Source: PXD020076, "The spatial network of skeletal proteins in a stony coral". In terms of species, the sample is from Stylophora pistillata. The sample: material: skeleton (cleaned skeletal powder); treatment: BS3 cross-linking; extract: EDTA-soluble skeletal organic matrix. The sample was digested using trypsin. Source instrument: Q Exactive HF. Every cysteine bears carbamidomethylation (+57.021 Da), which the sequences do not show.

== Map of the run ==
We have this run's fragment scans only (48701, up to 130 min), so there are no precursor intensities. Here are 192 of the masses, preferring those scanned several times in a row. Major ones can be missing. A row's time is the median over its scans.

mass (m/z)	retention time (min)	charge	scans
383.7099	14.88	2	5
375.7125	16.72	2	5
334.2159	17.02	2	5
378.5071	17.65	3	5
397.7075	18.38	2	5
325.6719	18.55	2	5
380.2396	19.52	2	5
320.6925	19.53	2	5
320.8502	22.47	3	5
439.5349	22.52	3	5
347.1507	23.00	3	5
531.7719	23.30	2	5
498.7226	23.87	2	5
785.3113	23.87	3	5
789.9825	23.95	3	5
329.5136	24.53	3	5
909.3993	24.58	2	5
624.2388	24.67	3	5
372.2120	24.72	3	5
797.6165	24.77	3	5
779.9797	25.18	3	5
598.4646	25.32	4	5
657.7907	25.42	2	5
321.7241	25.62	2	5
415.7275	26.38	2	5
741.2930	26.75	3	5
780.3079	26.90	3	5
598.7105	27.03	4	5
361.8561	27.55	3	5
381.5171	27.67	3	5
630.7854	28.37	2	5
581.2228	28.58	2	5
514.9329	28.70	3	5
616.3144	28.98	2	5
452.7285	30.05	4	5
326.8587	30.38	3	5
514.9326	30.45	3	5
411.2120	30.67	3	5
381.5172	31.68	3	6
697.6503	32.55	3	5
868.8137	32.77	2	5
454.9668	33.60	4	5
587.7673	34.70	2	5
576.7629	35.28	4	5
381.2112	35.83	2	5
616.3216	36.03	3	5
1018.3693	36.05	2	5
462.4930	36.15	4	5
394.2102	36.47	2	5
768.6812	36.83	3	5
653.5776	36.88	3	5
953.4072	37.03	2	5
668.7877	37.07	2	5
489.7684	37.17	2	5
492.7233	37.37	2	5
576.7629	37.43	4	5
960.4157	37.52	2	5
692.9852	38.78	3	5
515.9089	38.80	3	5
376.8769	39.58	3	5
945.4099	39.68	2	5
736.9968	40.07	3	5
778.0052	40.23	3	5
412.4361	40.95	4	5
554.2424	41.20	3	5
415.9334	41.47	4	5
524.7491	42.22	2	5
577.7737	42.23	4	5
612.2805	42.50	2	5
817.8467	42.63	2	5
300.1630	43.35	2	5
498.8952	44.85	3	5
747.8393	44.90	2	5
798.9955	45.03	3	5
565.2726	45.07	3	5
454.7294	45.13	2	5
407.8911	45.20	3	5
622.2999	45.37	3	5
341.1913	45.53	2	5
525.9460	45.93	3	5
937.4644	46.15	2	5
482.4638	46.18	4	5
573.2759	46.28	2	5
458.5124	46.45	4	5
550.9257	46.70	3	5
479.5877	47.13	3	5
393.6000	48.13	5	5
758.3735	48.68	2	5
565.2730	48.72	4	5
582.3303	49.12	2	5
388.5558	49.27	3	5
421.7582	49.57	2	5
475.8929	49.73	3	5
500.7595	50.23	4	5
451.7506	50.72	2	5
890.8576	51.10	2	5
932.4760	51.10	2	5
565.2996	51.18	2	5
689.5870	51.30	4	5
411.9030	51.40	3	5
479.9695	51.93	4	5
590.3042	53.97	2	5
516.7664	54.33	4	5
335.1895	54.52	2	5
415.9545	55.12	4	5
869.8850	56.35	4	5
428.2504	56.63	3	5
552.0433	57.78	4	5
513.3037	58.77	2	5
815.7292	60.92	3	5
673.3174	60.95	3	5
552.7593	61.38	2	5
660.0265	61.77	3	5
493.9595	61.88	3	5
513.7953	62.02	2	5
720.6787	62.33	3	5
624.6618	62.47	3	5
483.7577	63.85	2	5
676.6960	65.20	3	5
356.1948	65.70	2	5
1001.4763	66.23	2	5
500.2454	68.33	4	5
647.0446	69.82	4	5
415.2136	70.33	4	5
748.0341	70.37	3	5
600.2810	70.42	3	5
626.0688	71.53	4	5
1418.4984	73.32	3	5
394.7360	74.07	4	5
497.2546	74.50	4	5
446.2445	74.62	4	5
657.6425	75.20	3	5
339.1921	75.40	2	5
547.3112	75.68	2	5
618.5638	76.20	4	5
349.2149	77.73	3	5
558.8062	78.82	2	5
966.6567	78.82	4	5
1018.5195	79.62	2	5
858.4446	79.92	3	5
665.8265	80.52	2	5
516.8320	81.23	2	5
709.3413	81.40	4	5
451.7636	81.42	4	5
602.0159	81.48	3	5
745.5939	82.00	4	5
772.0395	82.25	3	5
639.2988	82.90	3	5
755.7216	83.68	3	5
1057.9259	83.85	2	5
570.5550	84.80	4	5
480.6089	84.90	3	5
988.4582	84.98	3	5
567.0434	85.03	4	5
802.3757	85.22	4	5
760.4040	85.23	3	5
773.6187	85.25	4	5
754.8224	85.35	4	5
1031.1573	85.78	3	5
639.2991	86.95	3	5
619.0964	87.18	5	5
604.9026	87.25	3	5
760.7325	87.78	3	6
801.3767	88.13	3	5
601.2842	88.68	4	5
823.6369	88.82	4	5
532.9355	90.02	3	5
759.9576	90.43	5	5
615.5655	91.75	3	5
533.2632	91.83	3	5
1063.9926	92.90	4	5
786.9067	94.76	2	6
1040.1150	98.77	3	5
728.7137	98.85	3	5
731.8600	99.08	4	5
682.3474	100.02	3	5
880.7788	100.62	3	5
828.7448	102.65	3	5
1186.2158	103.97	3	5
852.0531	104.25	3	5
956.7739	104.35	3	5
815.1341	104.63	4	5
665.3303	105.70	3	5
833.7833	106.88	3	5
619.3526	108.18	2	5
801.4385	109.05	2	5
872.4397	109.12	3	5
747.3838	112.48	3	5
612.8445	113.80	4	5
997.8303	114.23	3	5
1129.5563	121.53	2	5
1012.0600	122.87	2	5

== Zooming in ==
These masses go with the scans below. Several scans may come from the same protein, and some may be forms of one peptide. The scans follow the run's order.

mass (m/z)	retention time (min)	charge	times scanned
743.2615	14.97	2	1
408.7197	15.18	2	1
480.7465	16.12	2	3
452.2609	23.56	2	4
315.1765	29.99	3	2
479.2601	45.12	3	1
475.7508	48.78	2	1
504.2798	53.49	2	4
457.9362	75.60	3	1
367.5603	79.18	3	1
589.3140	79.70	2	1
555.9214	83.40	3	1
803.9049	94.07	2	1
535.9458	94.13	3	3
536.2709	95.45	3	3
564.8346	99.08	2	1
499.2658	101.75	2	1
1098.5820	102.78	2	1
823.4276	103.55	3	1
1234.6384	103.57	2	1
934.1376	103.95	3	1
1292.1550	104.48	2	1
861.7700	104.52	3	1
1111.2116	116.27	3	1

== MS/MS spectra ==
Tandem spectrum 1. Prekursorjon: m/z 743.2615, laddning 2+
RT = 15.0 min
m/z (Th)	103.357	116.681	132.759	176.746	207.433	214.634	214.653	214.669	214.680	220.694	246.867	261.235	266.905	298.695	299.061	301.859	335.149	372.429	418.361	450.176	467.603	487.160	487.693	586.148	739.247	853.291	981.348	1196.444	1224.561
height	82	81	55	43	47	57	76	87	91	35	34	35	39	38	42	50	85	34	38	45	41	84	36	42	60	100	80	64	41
Best match: ECNTQNCEDCR
How sure: 0.99
Interpreted peaks: y2 = 335.149, y3 = 450.176, y5 = 739.247, y6 = 853.291, y7 = 981.348, y9 = 1196.444, b4-H2O = 487.160

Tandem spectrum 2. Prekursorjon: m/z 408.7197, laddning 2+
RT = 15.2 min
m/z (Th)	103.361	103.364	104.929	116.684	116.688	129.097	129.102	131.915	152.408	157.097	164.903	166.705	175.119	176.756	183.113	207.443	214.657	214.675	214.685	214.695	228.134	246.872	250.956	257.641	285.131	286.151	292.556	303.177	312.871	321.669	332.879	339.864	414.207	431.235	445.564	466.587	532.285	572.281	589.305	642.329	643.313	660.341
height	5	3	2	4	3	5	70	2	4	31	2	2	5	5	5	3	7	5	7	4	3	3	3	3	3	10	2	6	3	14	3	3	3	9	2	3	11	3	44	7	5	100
Best match: GVAGTQQR
How sure: 0.99
Interpreted peaks: y1 = 175.119, y2 = 303.177, y3 = 431.235, y4 = 532.285, y5 = 589.305, y6 = 660.341, b2 = 157.097, b3 = 228.134, y2-NH3 = 286.151, y3-NH3 = 414.207, y4-H2O^2 = 257.641, y5-NH3 = 572.281, y6-NH3 = 643.313, y6-H2O^2 = 321.669, a2 = 129.102

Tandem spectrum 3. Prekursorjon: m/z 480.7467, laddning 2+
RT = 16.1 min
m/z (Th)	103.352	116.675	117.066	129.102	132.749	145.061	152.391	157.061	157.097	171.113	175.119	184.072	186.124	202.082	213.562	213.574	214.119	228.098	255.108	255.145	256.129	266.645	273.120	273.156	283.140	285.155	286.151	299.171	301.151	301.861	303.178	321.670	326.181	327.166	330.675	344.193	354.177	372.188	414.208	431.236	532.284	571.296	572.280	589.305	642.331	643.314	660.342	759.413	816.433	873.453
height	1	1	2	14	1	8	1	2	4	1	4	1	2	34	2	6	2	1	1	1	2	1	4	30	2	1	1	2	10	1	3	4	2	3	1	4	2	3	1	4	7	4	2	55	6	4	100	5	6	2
Relative to scan 2, the neutral mass is about 144.05 Da heavier. Shared peaks include scan 2's y1, y2, y3, y4, y5 and y6. Moved by the same mass: scan 2's b2 to 301.151 (b4 here), b3 to 372.188 (b5 here).
Best match: SGGVAGTQQR
How sure: 0.99
Interpreted peaks: y1 = 175.119, y2 = 303.178, y3 = 431.236, y4 = 532.284, y5 = 589.305, y6 = 660.342, y6^2 = 330.675, y7 = 759.413, y8 = 816.433, y9 = 873.453, b2 = 145.061, b3 = 202.082, b4 = 301.151, b5 = 372.188, y2-NH3 = 286.151, y3-NH3 = 414.208, y5-H2O = 571.296, y5-NH3 = 572.280, y6-H2O = 642.331, y6-NH3 = 643.314, y6-H2O^2 = 321.670, b3-H2O = 184.072, b4-H2O = 283.140, b5-H2O = 354.177, a2 = 117.066, a4 = 273.156, a5 = 344.193, GV-CO internal = 129.102, GV internal = 157.097, VA internal = 171.113, GGV internal = 214.119, GGVA internal = 285.155

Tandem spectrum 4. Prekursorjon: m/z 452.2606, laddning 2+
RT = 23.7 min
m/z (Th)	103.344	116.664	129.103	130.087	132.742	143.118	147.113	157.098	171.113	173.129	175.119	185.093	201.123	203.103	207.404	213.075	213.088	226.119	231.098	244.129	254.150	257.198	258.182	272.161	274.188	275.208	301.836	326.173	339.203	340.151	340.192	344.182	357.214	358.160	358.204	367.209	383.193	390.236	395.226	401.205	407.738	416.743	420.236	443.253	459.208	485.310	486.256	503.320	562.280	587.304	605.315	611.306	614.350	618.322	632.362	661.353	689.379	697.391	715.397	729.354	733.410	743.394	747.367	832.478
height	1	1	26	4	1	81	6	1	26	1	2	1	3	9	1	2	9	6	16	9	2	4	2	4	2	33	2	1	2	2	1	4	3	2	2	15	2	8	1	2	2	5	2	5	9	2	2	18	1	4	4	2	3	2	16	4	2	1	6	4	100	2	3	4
Best match: AVTELDKK
How sure: 0.99
Interpreted peaks: y1 = 147.113, y2 = 275.208, y3 = 390.236, y4 = 503.320, y5 = 632.362, y6 = 733.410, y6^2 = 367.209, y7 = 832.478, y7^2 = 416.743, b2 = 171.113, b3 = 272.161, b4 = 401.205, y1-H2O = 129.103, y1-NH3 = 130.087, y2-H2O = 257.198, y2-NH3 = 258.182, y4-H2O = 485.310, y5-H2O = 614.350, y6-H2O = 715.397, y6-H2O^2 = 358.204, y7-H2O^2 = 407.738, b3-H2O = 254.150, b4-H2O = 383.193, b6-H2O = 611.306, a2 = 143.118, parent-H2O^2 = 443.253, VT-CO internal = 173.129, VT internal = 201.123, TE-CO internal = 203.103, TE-H2O internal = 213.088, TE internal = 231.098, DK internal = 244.129, TEL-H2O internal = 326.173, ELD-H2O internal = 340.151, TEL internal = 344.182, LDK internal = 357.214, ELD internal = 358.160, TELD internal = 459.208, ELDK internal = 486.256

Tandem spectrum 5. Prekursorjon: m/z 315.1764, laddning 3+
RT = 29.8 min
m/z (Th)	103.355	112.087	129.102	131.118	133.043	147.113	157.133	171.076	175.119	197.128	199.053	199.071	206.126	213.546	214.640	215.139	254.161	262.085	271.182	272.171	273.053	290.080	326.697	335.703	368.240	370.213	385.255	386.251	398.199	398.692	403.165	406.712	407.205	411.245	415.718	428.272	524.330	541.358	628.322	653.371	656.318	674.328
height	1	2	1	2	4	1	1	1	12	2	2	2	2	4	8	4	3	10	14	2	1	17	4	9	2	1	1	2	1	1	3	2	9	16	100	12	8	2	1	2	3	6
Best match: ICEIPRR
How sure: 0.90
Interpreted peaks: y1 = 175.119, y3 = 428.272, y3^2 = 214.640, y4 = 541.358, y4^2 = 271.182, y5^2 = 335.703, y6^2 = 415.718, b3 = 403.165, y3-NH3 = 411.245, y3-NH3^2 = 206.126, y4-NH3 = 524.330, y5-NH3 = 653.371, y5-H2O^2 = 326.697, y6-H2O^2 = 406.712, y6-NH3^2 = 407.205, PR internal = 254.161, CE-CO internal = 262.085, CE internal = 290.080, imm R-NH3 = 112.087, imm C(cam) = 133.043, y3^2 isotope = 215.139

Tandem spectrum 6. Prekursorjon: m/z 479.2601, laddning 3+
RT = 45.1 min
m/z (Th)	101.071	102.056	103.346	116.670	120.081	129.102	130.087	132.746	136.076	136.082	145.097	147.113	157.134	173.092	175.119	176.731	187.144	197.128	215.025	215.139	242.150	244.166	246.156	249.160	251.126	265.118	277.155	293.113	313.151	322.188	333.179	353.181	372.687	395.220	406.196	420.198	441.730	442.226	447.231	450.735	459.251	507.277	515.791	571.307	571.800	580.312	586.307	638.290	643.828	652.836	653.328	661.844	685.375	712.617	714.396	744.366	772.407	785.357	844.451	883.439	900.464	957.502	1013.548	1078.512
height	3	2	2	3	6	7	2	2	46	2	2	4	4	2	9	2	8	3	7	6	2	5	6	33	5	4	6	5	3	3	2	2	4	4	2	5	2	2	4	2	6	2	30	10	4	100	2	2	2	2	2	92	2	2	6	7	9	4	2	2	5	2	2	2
Best match: LYELQSVRSNAR
How sure: 0.99
Interpreted peaks: y1 = 175.119, y2 = 246.156, y4 = 447.231, y7^2 = 395.220, y8^2 = 459.251, y9^2 = 515.791, y10^2 = 580.312, y11^2 = 661.844, b2 = 277.155, b3 = 406.196, y5-NH3 = 586.307, y6-NH3 = 685.375, y7-NH3 = 772.407, y8-NH3 = 900.464, y8-NH3^2 = 450.735, y9-NH3 = 1013.548, y9-NH3^2 = 507.277, y10-H2O^2 = 571.307, y10-NH3^2 = 571.800, y11-H2O^2 = 652.836, y11-NH3^2 = 653.328, a2 = 249.160, LQ internal = 242.150, YE-CO internal = 265.118, YE internal = 293.113, imm Q = 101.071, imm E = 102.056, imm Y = 136.076

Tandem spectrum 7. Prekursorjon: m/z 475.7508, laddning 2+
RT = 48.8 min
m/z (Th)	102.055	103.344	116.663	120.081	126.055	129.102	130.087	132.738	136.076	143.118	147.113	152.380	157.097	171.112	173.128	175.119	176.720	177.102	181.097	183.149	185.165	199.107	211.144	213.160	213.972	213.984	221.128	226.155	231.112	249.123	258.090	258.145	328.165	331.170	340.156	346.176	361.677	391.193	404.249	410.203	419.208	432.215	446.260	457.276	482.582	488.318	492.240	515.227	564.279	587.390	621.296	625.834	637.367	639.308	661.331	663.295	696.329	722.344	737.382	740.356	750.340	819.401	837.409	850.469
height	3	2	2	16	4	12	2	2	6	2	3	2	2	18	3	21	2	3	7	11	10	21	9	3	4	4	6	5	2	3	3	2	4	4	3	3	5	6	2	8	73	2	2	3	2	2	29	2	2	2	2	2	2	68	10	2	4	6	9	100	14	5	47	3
Best match: IPTFTTDR
How sure: 0.99
Interpreted peaks: y1 = 175.119, y3 = 391.193, y4 = 492.240, y5 = 639.308, y6 = 740.356, y7 = 837.409, y7^2 = 419.208, b2 = 211.144, y5-H2O = 621.296, y6-H2O = 722.344, y6-H2O^2 = 361.677, y7-H2O = 819.401, y7-H2O^2 = 410.203, a2 = 183.149, PT-CO internal = 171.112, PT-H2O internal = 181.097, PT internal = 199.107, TF-CO internal = 221.128, TF-H2O internal = 231.112, TF internal = 249.123, PTF-H2O internal = 328.165, PTF internal = 346.176, PTFTTD internal = 663.295, imm F = 120.081

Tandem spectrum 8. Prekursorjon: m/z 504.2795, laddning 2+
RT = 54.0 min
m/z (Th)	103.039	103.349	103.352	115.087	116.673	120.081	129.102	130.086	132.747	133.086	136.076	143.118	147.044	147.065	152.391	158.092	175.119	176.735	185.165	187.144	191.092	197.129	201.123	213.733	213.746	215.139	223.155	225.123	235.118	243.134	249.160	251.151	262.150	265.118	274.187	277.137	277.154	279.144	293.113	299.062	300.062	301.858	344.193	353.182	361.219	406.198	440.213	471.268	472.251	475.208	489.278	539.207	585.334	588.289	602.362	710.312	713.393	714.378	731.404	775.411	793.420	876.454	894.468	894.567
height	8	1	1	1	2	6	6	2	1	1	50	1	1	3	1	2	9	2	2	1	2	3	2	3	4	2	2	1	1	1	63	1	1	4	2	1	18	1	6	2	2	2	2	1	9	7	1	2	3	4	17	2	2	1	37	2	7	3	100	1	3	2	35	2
Best match: LYELQSVR
How sure: 0.50
Runners-up: IYELQSVR (prob. 0.50)
The sequence fits with Ile and with Leu.
Interpreted peaks, taking the likeliest candidate: y1 = 175.119, y2 = 274.187, y3 = 361.219, y4 = 489.278, y5 = 602.362, y6 = 731.404, y7 = 894.468, b2 = 277.154, b3 = 406.198, y1-NH3 = 158.092, y3-NH3 = 344.193, y4-H2O = 471.268, y4-NH3 = 472.251, y5-NH3 = 585.334, y6-H2O = 713.393, y6-NH3 = 714.378, y7-H2O = 876.454, a2 = 249.160, EL-CO internal = 215.139, EL-H2O internal = 225.123, EL internal = 243.134, YE-CO internal = 265.118, YE internal = 293.113, imm Y = 136.076

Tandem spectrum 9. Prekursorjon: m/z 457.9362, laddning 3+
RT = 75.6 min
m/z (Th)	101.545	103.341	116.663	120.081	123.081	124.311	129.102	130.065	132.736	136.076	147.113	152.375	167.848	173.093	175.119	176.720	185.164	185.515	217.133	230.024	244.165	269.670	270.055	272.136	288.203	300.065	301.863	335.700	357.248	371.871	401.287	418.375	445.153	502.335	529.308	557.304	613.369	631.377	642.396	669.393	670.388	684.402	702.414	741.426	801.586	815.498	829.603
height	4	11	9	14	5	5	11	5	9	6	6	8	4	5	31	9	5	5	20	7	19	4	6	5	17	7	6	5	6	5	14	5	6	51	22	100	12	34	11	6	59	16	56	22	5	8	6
Best match: DRSVVIAETIIR
How sure: 0.99
Interpreted peaks: y1 = 175.119, y2 = 288.203, y3 = 401.287, y4 = 502.335, y5 = 631.377, y6 = 702.414, y7 = 815.498, b2 = 272.136, b5 = 557.304, b6 = 670.388, b6^2 = 335.700, b7 = 741.426, y5-H2O = 613.369, y6-H2O = 684.402, a5 = 529.308, a6 = 642.396

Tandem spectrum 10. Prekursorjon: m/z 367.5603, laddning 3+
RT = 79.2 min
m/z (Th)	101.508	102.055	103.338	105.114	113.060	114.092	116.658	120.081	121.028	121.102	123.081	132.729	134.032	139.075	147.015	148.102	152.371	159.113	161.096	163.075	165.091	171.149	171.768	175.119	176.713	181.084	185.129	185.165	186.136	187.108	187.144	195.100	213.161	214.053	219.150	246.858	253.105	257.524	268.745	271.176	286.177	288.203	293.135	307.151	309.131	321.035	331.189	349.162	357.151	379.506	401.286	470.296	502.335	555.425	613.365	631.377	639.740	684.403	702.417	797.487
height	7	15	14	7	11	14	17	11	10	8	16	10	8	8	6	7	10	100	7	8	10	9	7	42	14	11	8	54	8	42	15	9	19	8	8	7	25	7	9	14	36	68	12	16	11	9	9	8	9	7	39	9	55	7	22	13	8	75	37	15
Compared with scan 9, this peptide measures about 271.13 Da lighter. Recurring here: scan 9's y1, y2, y3, y4, y5 and y6. Shifted by that mass: scan 9's b5 to 286.177 (b3 here), b7 to 470.296 (b5 here).
Best match: SVVIAETIIR
How sure: 0.99
Interpreted peaks: y1 = 175.119, y2 = 288.203, y3 = 401.286, y4 = 502.335, y5 = 631.377, y6 = 702.417, b2 = 187.108, b3 = 286.177, b5 = 470.296, y2-NH3 = 271.176, y5-H2O = 613.365, y6-H2O = 684.403, y7-H2O = 797.487, a2 = 159.113, IA internal = 185.129, VI-CO internal = 185.165, VI internal = 213.161, imm E = 102.055

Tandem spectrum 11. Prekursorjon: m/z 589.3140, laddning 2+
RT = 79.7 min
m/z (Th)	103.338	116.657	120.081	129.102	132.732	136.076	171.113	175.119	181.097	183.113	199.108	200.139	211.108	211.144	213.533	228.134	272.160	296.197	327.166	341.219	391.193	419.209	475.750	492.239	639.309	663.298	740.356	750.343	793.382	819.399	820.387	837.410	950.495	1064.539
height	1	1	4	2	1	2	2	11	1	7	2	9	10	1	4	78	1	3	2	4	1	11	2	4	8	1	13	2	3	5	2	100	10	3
Compared with scan 7, the neutral mass is about 227.13 Da heavier. Shared peaks include that scan's y1, y3, y4, y5, y6, y7 and y7^2.
Best match: LNIPTFTTDR
How sure: 0.99
Interpreted peaks: y1 = 175.119, y3 = 391.193, y4 = 492.239, y5 = 639.309, y6 = 740.356, y7 = 837.410, y7^2 = 419.209, y8 = 950.495, y8^2 = 475.750, y9 = 1064.539, b2 = 228.134, b3 = 341.219, y7-H2O = 819.399, y7-NH3 = 820.387, b2-NH3 = 211.108, a2 = 200.139, PT-CO internal = 171.113, PT-H2O internal = 181.097, PT internal = 199.108, IP internal = 211.144, PTFTTD internal = 663.298, imm F = 120.081

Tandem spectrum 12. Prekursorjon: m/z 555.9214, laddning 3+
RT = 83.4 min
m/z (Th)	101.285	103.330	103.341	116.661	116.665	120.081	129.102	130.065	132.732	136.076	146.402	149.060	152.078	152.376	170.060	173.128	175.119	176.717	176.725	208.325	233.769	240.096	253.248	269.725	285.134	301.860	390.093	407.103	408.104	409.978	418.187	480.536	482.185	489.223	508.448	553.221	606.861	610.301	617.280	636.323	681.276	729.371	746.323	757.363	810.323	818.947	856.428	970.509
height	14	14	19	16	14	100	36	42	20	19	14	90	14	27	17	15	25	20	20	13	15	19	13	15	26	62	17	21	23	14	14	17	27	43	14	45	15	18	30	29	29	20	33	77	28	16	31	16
Best match: FHPLDFVEQACM[Oxidation]R
How sure: 0.95
Interpreted peaks: y1 = 175.119, y3 = 482.185, y4 = 553.221, y5 = 681.276, y6 = 810.323, b2 = 285.134, b5 = 610.301, b6 = 757.363, b7 = 856.428, b12^2 = 746.323, y3-CH4SO = 418.187, y4-CH4SO = 489.223, y5-CH4SO = 617.280, a6 = 729.371, imm F = 120.081

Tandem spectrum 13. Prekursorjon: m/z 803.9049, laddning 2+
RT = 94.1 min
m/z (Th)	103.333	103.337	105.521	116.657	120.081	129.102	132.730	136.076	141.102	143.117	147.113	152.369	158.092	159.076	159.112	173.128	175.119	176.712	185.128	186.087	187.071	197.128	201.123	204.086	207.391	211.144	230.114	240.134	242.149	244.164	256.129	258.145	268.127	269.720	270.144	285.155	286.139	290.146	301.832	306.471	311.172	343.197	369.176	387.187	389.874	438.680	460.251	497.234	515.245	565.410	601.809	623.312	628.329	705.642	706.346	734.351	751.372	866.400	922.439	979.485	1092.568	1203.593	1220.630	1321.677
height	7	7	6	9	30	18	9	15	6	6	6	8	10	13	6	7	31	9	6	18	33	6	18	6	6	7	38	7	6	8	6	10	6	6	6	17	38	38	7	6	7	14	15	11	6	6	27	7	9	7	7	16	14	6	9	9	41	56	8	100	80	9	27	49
Best match: N[Deamidated]AVTQIIDQYGIDR
How sure: 0.98
Interpreted peaks: y1 = 175.119, y2 = 290.146, y4 = 460.251, y5 = 623.312, y6 = 751.372, y7 = 866.400, y8 = 979.485, y9 = 1092.568, y10 = 1220.630, y11 = 1321.677, b2 = 187.071, b3 = 286.139, b4 = 387.187, b5 = 515.245, b6 = 628.329, y1-NH3 = 158.092, y6-NH3 = 734.351, y10-NH3 = 1203.593, y10-H2O^2 = 601.809, b3-H2O = 268.127, b4-H2O = 369.176, b5-H2O = 497.234, a2 = 159.076, a3 = 258.145, VT-CO internal = 173.128, VT internal = 201.123, TQ internal = 230.114, QI internal = 242.149, TQI internal = 343.197, imm Y = 136.076

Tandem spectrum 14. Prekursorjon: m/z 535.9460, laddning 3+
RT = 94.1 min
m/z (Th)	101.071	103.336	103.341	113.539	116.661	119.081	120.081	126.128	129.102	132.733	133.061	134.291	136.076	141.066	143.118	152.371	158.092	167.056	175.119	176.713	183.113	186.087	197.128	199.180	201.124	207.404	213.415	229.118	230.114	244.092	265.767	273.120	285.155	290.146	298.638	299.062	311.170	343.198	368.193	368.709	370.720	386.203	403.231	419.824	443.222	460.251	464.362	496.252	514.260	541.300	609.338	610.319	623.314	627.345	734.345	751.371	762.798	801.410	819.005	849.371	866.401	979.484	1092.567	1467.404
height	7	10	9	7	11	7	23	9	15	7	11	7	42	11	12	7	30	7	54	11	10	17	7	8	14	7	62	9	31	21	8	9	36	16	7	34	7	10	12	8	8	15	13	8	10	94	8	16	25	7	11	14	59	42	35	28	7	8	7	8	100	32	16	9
Relative to scan 13, the neutral mass is about 0.98 Da lighter. The peaks in common include that scan's y1, y2, y4, y5, y6, y7, y8 and y9. Moved by the same mass: that scan's b2 to 186.087, b3 to 285.155, b4 to 386.203, b5 to 514.260, b6 to 627.345.
Best match: NAVTQIIDQYGIDR
How sure: 0.99
Interpreted peaks: y1 = 175.119, y2 = 290.146, y3 = 403.231, y4 = 460.251, y5 = 623.314, y6 = 751.371, y7 = 866.401, y8 = 979.484, y9 = 1092.567, b2 = 186.087, b3 = 285.155, b4 = 386.203, b5 = 514.260, b6 = 627.345, y2-NH3 = 273.120, y4-NH3 = 443.222, y6-NH3 = 734.345, y7-NH3 = 849.371, b4-H2O = 368.193, b5-H2O = 496.252, b6-H2O = 609.338, b6-NH3 = 610.319, a2 = 158.092, VT-H2O internal = 183.113, VT internal = 201.124, ID internal = 229.118, TQ internal = 230.114, DQ internal = 244.092, TQI internal = 343.198, imm Q = 101.071, imm Y = 136.076

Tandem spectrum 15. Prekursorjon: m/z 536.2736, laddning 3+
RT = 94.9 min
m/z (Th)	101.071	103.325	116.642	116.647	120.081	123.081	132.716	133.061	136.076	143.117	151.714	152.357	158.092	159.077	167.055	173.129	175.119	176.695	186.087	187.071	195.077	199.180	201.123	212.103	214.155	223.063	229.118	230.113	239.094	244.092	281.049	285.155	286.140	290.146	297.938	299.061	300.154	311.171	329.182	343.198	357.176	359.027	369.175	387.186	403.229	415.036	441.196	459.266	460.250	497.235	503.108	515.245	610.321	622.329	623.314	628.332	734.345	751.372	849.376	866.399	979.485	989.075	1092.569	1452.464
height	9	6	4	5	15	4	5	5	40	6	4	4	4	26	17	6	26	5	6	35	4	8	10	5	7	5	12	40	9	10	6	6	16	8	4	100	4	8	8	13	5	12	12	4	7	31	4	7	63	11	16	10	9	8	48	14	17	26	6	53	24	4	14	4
Same neutral mass as scan 13, in a different charge state. Recurring here: that scan's y1, y2, y4, y5, y6, y7, y8 and y9.
Best match: N[Deamidated]AVTQIIDQYGIDR
How sure: 0.98
Interpreted peaks: y1 = 175.119, y2 = 290.146, y3 = 403.229, y4 = 460.250, y5 = 623.314, y6 = 751.372, y7 = 866.399, y8 = 979.485, y9 = 1092.569, b2 = 187.071, b3 = 286.140, b4 = 387.186, b5 = 515.245, b6 = 628.332, y1-NH3 = 158.092, y6-NH3 = 734.345, y7-NH3 = 849.376, b4-H2O = 369.175, b5-H2O = 497.235, b6-H2O = 610.321, a2 = 159.077, VT-CO internal = 173.129, VT internal = 201.123, TQ-H2O internal = 212.103, ID internal = 229.118, TQ internal = 230.113, DQ internal = 244.092, VTQ-H2O internal = 311.171, VTQ internal = 329.182, TQI internal = 343.198, IDQ internal = 357.176, imm Q = 101.071, imm Y = 136.076

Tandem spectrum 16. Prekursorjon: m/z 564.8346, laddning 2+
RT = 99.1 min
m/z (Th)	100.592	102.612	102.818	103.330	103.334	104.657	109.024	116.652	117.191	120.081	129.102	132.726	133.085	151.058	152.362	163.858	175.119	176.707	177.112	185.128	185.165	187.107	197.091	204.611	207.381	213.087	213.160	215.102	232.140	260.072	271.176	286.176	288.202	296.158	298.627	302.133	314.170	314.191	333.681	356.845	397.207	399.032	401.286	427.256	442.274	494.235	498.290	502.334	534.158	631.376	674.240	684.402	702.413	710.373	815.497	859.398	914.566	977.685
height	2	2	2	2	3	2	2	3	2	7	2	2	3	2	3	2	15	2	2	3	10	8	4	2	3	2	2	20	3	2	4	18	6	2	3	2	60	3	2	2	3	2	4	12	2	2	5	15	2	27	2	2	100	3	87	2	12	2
Compared with scan 10, this peptide measures about 28.00 Da heavier. Shared peaks include scan 10's y1, y2, y3, y4, y5 and y6. Shifted by that mass: scan 10's b2 to 215.102, b3 to 314.170, b5 to 498.290.
Best match: [Formyl]-SVVIAETIIR
How sure: 0.75
Runners-up: S[Formyl]VVIAETIIR (prob. 0.15)
The peaks do not settle the modification site.
Interpreted peaks, taking the likeliest candidate: y1 = 175.119, y2 = 288.202, y3 = 401.286, y4 = 502.334, y5 = 631.376, y6 = 702.413, y7 = 815.497, y8 = 914.566, b2 = 215.102, b3 = 314.170, b4 = 427.256, b5 = 498.290, y2-NH3 = 271.176, y6-H2O = 684.402, b2-H2O = 197.091, b3-H2O = 296.158, b7-H2O = 710.373, a2 = 187.107, a3 = 286.176, IA internal = 185.128, VI-CO internal = 185.165, VI internal = 213.160, AET internal = 302.133

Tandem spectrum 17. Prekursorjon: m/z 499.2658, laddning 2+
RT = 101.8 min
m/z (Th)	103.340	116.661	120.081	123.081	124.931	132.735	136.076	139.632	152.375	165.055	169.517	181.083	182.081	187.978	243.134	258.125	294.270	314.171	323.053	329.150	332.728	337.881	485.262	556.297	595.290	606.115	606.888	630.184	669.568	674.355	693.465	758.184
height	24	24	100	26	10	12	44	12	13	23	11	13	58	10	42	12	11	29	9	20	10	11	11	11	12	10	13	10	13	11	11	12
Best match: EIIEAIFY
How sure: 0.98
Interpreted peaks: y1 = 182.081, y2 = 329.150, b2 = 243.134, b4 = 485.262, b5 = 556.297, IEA internal = 314.171, imm F = 120.081, imm Y = 136.076

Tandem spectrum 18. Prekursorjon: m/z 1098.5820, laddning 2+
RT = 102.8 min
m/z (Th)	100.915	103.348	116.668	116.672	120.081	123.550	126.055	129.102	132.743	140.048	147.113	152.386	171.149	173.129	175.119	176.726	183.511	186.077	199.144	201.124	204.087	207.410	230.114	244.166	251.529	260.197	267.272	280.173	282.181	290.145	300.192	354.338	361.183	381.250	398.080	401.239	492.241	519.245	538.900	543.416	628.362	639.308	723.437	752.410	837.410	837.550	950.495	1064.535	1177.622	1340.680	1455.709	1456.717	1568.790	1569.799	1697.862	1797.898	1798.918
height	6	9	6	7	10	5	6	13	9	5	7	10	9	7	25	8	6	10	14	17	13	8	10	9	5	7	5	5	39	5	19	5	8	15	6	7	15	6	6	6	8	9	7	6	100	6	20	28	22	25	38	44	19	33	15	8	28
Against scan 11, the neutral mass is about 1018.54 Da heavier. Recurring here: scan 11's y1, y4, y5, y7, y8 and y9.
Best match: VVTVTQIDYLNIPTFTTDR
How sure: 0.99
Interpreted peaks: y1 = 175.119, y2 = 290.145, y4 = 492.241, y5 = 639.308, y7 = 837.410, y8 = 950.495, y9 = 1064.535, y10 = 1177.622, y11 = 1340.680, y12 = 1455.709, y13 = 1568.790, y15 = 1797.898, b2 = 199.144, b3 = 300.192, b6 = 628.362, b3-H2O = 282.181, b4-H2O = 381.250, b7-H2O = 723.437, a2 = 171.149, VT-CO internal = 173.129, VT internal = 201.124, TQ internal = 230.114, VTVT internal = 401.239, imm F = 120.081, y12 isotope = 1456.717, y13 isotope = 1569.799

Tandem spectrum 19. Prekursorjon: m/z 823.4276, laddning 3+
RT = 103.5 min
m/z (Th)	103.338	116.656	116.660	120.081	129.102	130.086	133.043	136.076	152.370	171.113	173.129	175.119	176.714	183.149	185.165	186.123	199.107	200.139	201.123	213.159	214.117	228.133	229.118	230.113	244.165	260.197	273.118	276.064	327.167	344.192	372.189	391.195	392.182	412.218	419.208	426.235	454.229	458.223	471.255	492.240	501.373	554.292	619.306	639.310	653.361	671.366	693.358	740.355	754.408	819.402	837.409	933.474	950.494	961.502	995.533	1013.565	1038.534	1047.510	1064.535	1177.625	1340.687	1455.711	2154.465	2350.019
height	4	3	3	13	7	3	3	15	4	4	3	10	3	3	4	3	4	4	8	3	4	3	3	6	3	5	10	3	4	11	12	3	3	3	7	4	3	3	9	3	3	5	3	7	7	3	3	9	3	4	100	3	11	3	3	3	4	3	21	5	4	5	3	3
Relative to scan 18, the neutral mass is about 272.11 Da heavier. Shared peaks include scan 18's y4, y5, y7, y8, y9, y10, y11 and y12. Shifted by that mass: scan 18's b2 to 471.255 (b5 here).
Best match: GTNVVTVTQIDYLNIPTFTTDR
How sure: 0.99
Interpreted peaks: y1 = 175.119, y3 = 391.195, y4 = 492.240, y5 = 639.310, y6 = 740.355, y7 = 837.409, y7^2 = 419.208, y8 = 950.494, y9 = 1064.535, y10 = 1177.625, y11 = 1340.687, y12 = 1455.711, b3 = 273.118, b4 = 372.189, b5 = 471.255, b7 = 671.366, b10 = 1013.565, y7-H2O = 819.402, y8-NH3 = 933.474, y9-NH3 = 1047.510, b5-NH3 = 454.229, b6-H2O = 554.292, b7-H2O = 653.361, b8-H2O = 754.408, a4 = 344.192, PT-CO internal = 171.113, VT-CO internal = 173.129, NV-CO internal = 186.123, PT internal = 199.107, LN-CO internal = 200.139, VT internal = 201.123, NV internal = 214.117, LN internal = 228.133, ID internal = 229.118, TQ internal = 230.113, IDY internal = 392.182, NIPT internal = 426.235, TQID internal = 458.223, imm F = 120.081, imm Y = 136.076

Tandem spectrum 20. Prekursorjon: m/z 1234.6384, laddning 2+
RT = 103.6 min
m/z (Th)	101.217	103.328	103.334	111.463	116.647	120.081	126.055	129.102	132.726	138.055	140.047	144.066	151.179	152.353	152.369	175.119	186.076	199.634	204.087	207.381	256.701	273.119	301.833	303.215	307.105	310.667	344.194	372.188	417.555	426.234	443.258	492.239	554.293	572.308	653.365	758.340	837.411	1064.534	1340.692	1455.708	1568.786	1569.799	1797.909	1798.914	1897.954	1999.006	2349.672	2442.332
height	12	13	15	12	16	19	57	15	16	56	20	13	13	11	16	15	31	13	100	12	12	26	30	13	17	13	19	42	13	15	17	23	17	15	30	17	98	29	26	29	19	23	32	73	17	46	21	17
Same neutral mass as scan 19, in a different charge state and at about the same time. Shared peaks include scan 19's b3, b4, y1, y4, y7, y9, y11 and y12.
Best match: GTNVVTVTQIDYLNIPTFTTDR
How sure: 0.99
Interpreted peaks: y1 = 175.119, y4 = 492.239, y7 = 837.411, y9 = 1064.534, y11 = 1340.692, y12 = 1455.708, y13 = 1568.786, y15 = 1797.909, b3 = 273.119, b4 = 372.188, b6 = 572.308, b6-H2O = 554.293, b7-H2O = 653.365, a4 = 344.194, NIPT internal = 426.234, imm F = 120.081, y13 isotope = 1569.799

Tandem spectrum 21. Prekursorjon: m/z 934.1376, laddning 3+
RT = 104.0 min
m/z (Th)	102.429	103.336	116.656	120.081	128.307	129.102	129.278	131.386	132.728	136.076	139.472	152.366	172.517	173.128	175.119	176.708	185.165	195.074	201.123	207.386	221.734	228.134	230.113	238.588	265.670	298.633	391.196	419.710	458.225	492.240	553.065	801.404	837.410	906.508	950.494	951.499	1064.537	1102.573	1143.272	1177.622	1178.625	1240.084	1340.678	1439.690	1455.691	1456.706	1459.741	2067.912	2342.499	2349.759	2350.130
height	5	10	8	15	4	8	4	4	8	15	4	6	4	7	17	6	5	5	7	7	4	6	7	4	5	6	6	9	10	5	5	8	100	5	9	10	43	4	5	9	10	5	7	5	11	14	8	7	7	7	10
Best match: SEDGTNVVTVTQIDYLNIPTFTTDR at M+1
How sure: 0.85
Interpreted peaks: y1 = 175.119, y3 = 391.196, y4 = 492.240, y7 = 837.410, y8 = 950.494, y9 = 1064.537, y10 = 1177.622, y11 = 1340.678, VT-CO internal = 173.128, VT internal = 201.123, LN internal = 228.134, TQ internal = 230.113, TQID internal = 458.225, imm F = 120.081, imm Y = 136.076, y8 isotope = 951.499, y10 isotope = 1178.625

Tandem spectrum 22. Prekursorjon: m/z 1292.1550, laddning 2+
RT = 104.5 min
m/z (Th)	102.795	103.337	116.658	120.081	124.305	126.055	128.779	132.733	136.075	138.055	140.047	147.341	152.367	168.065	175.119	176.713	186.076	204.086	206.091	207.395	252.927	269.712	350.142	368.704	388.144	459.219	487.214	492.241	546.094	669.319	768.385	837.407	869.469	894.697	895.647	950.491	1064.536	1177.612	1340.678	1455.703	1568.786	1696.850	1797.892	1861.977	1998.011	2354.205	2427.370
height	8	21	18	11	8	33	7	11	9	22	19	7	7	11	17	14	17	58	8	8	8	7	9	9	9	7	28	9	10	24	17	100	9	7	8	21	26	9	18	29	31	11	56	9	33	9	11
Relative to scan 20, this peptide measures about 115.03 Da heavier. The peaks in common include scan 20's y1, y4, y7, y9, y11, y12, y13 and y15. Moved by the same mass: that scan's b3 to 388.144 (b4 here), b4 to 487.214 (b5 here).
Best match: DGTNVVTVTQIDYLNIPTFTTDR
How sure: 0.99
Interpreted peaks: y1 = 175.119, y4 = 492.241, y7 = 837.407, y8 = 950.491, y9 = 1064.536, y10 = 1177.612, y11 = 1340.678, y12 = 1455.703, y13 = 1568.786, y14 = 1696.850, y15 = 1797.892, y17 = 1998.011, b4 = 388.144, b5 = 487.214, b7-H2O = 669.319, b8-H2O = 768.385, a5 = 459.219, imm F = 120.081, imm Y = 136.075

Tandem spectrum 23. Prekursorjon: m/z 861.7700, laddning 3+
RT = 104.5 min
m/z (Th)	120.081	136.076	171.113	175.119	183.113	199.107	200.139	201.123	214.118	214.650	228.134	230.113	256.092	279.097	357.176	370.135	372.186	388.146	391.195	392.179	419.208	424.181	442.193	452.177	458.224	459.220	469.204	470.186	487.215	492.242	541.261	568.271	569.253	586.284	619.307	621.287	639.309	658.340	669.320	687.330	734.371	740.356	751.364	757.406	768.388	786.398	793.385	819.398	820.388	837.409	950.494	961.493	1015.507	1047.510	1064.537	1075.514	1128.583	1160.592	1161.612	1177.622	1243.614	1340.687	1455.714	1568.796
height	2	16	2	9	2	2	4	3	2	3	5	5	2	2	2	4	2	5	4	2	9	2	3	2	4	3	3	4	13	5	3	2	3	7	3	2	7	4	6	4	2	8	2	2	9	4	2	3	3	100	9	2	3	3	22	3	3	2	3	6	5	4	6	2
The same neutral mass as scan 22, at another charge and at about the same time. Shared peaks include scan 22's y4, y7, y8, y9, y10, y11, y12 and y13.
Best match: DGTNVVTVTQIDYLNIPTFTTDR
How sure: 0.99
Interpreted peaks: y1 = 175.119, y3 = 391.195, y4 = 492.242, y5 = 639.309, y6 = 740.356, y7 = 837.409, y7^2 = 419.208, y8 = 950.494, y9 = 1064.537, y10 = 1177.622, y11 = 1340.687, y12 = 1455.714, y13 = 1568.796, b4 = 388.146, b5 = 487.215, b6 = 586.284, b7 = 687.330, b8 = 786.398, b10 = 1015.507, b11 = 1128.583, b12 = 1243.614, y7-H2O = 819.398, y7-NH3 = 820.388, y9-NH3 = 1047.510, y10-NH3 = 1160.592, b3-H2O = 256.092, b4-H2O = 370.135, b5-H2O = 469.204, b5-NH3 = 470.186, b6-H2O = 568.271, b6-NH3 = 569.253, b7-H2O = 669.320, b8-H2O = 768.388, a5 = 459.220, PT-CO internal = 171.113, VT-H2O internal = 183.113, PT internal = 199.107, LN-CO internal = 200.139, VT internal = 201.123, NV internal = 214.118, LN internal = 228.134, TQ internal = 230.113, DY internal = 279.097, QID internal = 357.176, GTNV internal = 372.186, IDY internal = 392.179, TQID internal = 458.224, imm F = 120.081, imm Y = 136.076

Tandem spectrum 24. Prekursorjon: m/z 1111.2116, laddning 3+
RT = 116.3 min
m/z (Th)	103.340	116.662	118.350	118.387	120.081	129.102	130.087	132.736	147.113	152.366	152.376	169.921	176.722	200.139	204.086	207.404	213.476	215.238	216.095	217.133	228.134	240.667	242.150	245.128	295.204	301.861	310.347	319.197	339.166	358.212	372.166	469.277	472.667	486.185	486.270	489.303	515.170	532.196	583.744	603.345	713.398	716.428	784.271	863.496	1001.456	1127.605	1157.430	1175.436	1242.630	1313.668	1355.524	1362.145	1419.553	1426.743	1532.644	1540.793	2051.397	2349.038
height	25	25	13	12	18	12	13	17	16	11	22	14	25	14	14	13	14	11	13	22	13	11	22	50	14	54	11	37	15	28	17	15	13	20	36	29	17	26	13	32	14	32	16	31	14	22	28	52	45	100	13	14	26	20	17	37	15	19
Best match: QGWCPTADDSAPYLQINLADSYFINGLATK at M+2
How sure: 0.80
Runners-up: QGWCPTADDSAPYLQIN[Deamidated]LADSYFINGLATK at M+1 (prob. 0.05)
Either deamidation, or the instrument picked a heavier isotope.
Interpreted peaks, taking the likeliest candidate: y1 = 147.113, y3 = 319.197, y5 = 489.303, y6 = 603.345, y7 = 716.428, y8 = 863.496, b3 = 372.166, b4 = 532.196, y1-H2O = 129.102, y1-NH3 = 130.087, b4-NH3 = 515.170, GLA internal = 242.150, LQIN internal = 469.277, imm F = 120.081

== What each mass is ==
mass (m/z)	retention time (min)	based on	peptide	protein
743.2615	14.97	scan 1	ECNTQNCEDCR	HMCN1
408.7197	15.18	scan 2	GVAGTQQR	HMCN1
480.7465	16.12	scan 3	SGGVAGTQQR	HMCN1
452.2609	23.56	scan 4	AVTELDKK	HMCN1
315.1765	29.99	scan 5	ICEIPRR	HMCN1
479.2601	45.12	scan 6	LYELQSVRSNAR	HMCN1
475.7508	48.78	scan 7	IPTFTTDR	HMCN1
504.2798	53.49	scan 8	LYELQSVR (I or L uncertain)	HMCN1
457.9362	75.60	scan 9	DRSVVIAETIIR	HMCN1
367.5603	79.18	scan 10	SVVIAETIIR	HMCN1
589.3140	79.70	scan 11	LNIPTFTTDR	HMCN1
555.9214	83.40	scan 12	FHPLDFVEQACM[Oxidation]R	HMCN1
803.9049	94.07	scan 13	N[Deamidated]AVTQIIDQYGIDR	HMCN1
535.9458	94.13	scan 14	NAVTQIIDQYGIDR	HMCN1
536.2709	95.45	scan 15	N[Deamidated]AVTQIIDQYGIDR	HMCN1
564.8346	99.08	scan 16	[Formyl]-SVVIAETIIR (site uncertain)	HMCN1
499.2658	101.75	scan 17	EIIEAIFY	HMCN1
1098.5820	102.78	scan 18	VVTVTQIDYLNIPTFTTDR	HMCN1
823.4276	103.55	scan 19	GTNVVTVTQIDYLNIPTFTTDR	HMCN1
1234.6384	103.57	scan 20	GTNVVTVTQIDYLNIPTFTTDR	HMCN1
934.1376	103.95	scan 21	SEDGTNVVTVTQIDYLNIPTFTTDR at M+1	HMCN1
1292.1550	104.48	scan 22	DGTNVVTVTQIDYLNIPTFTTDR	HMCN1
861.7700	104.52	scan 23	DGTNVVTVTQIDYLNIPTFTTDR	HMCN1
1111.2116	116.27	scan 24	QGWCPTADDSAPYLQINLADSYFINGLATK at M+2 (uncertain)	HMCN1

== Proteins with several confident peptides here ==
- Scans 1, 2, 3, 4, 5, 6, 7, 8, 9, 10, 11, 12, 13, 14, 15, 16, 17, 18, 19, 20, 21, 22, 23 and 24: 19 peptides of Hemicentin-1 (HMCN1, A0A2B4SKM3). These scans cover residues 781-815, 847-860, 914-925, 946-953, 996-1003, 1025-1034, 1037-1043, 1054-1064, 1098-1127 and 1189-1201 of its 1532 residues.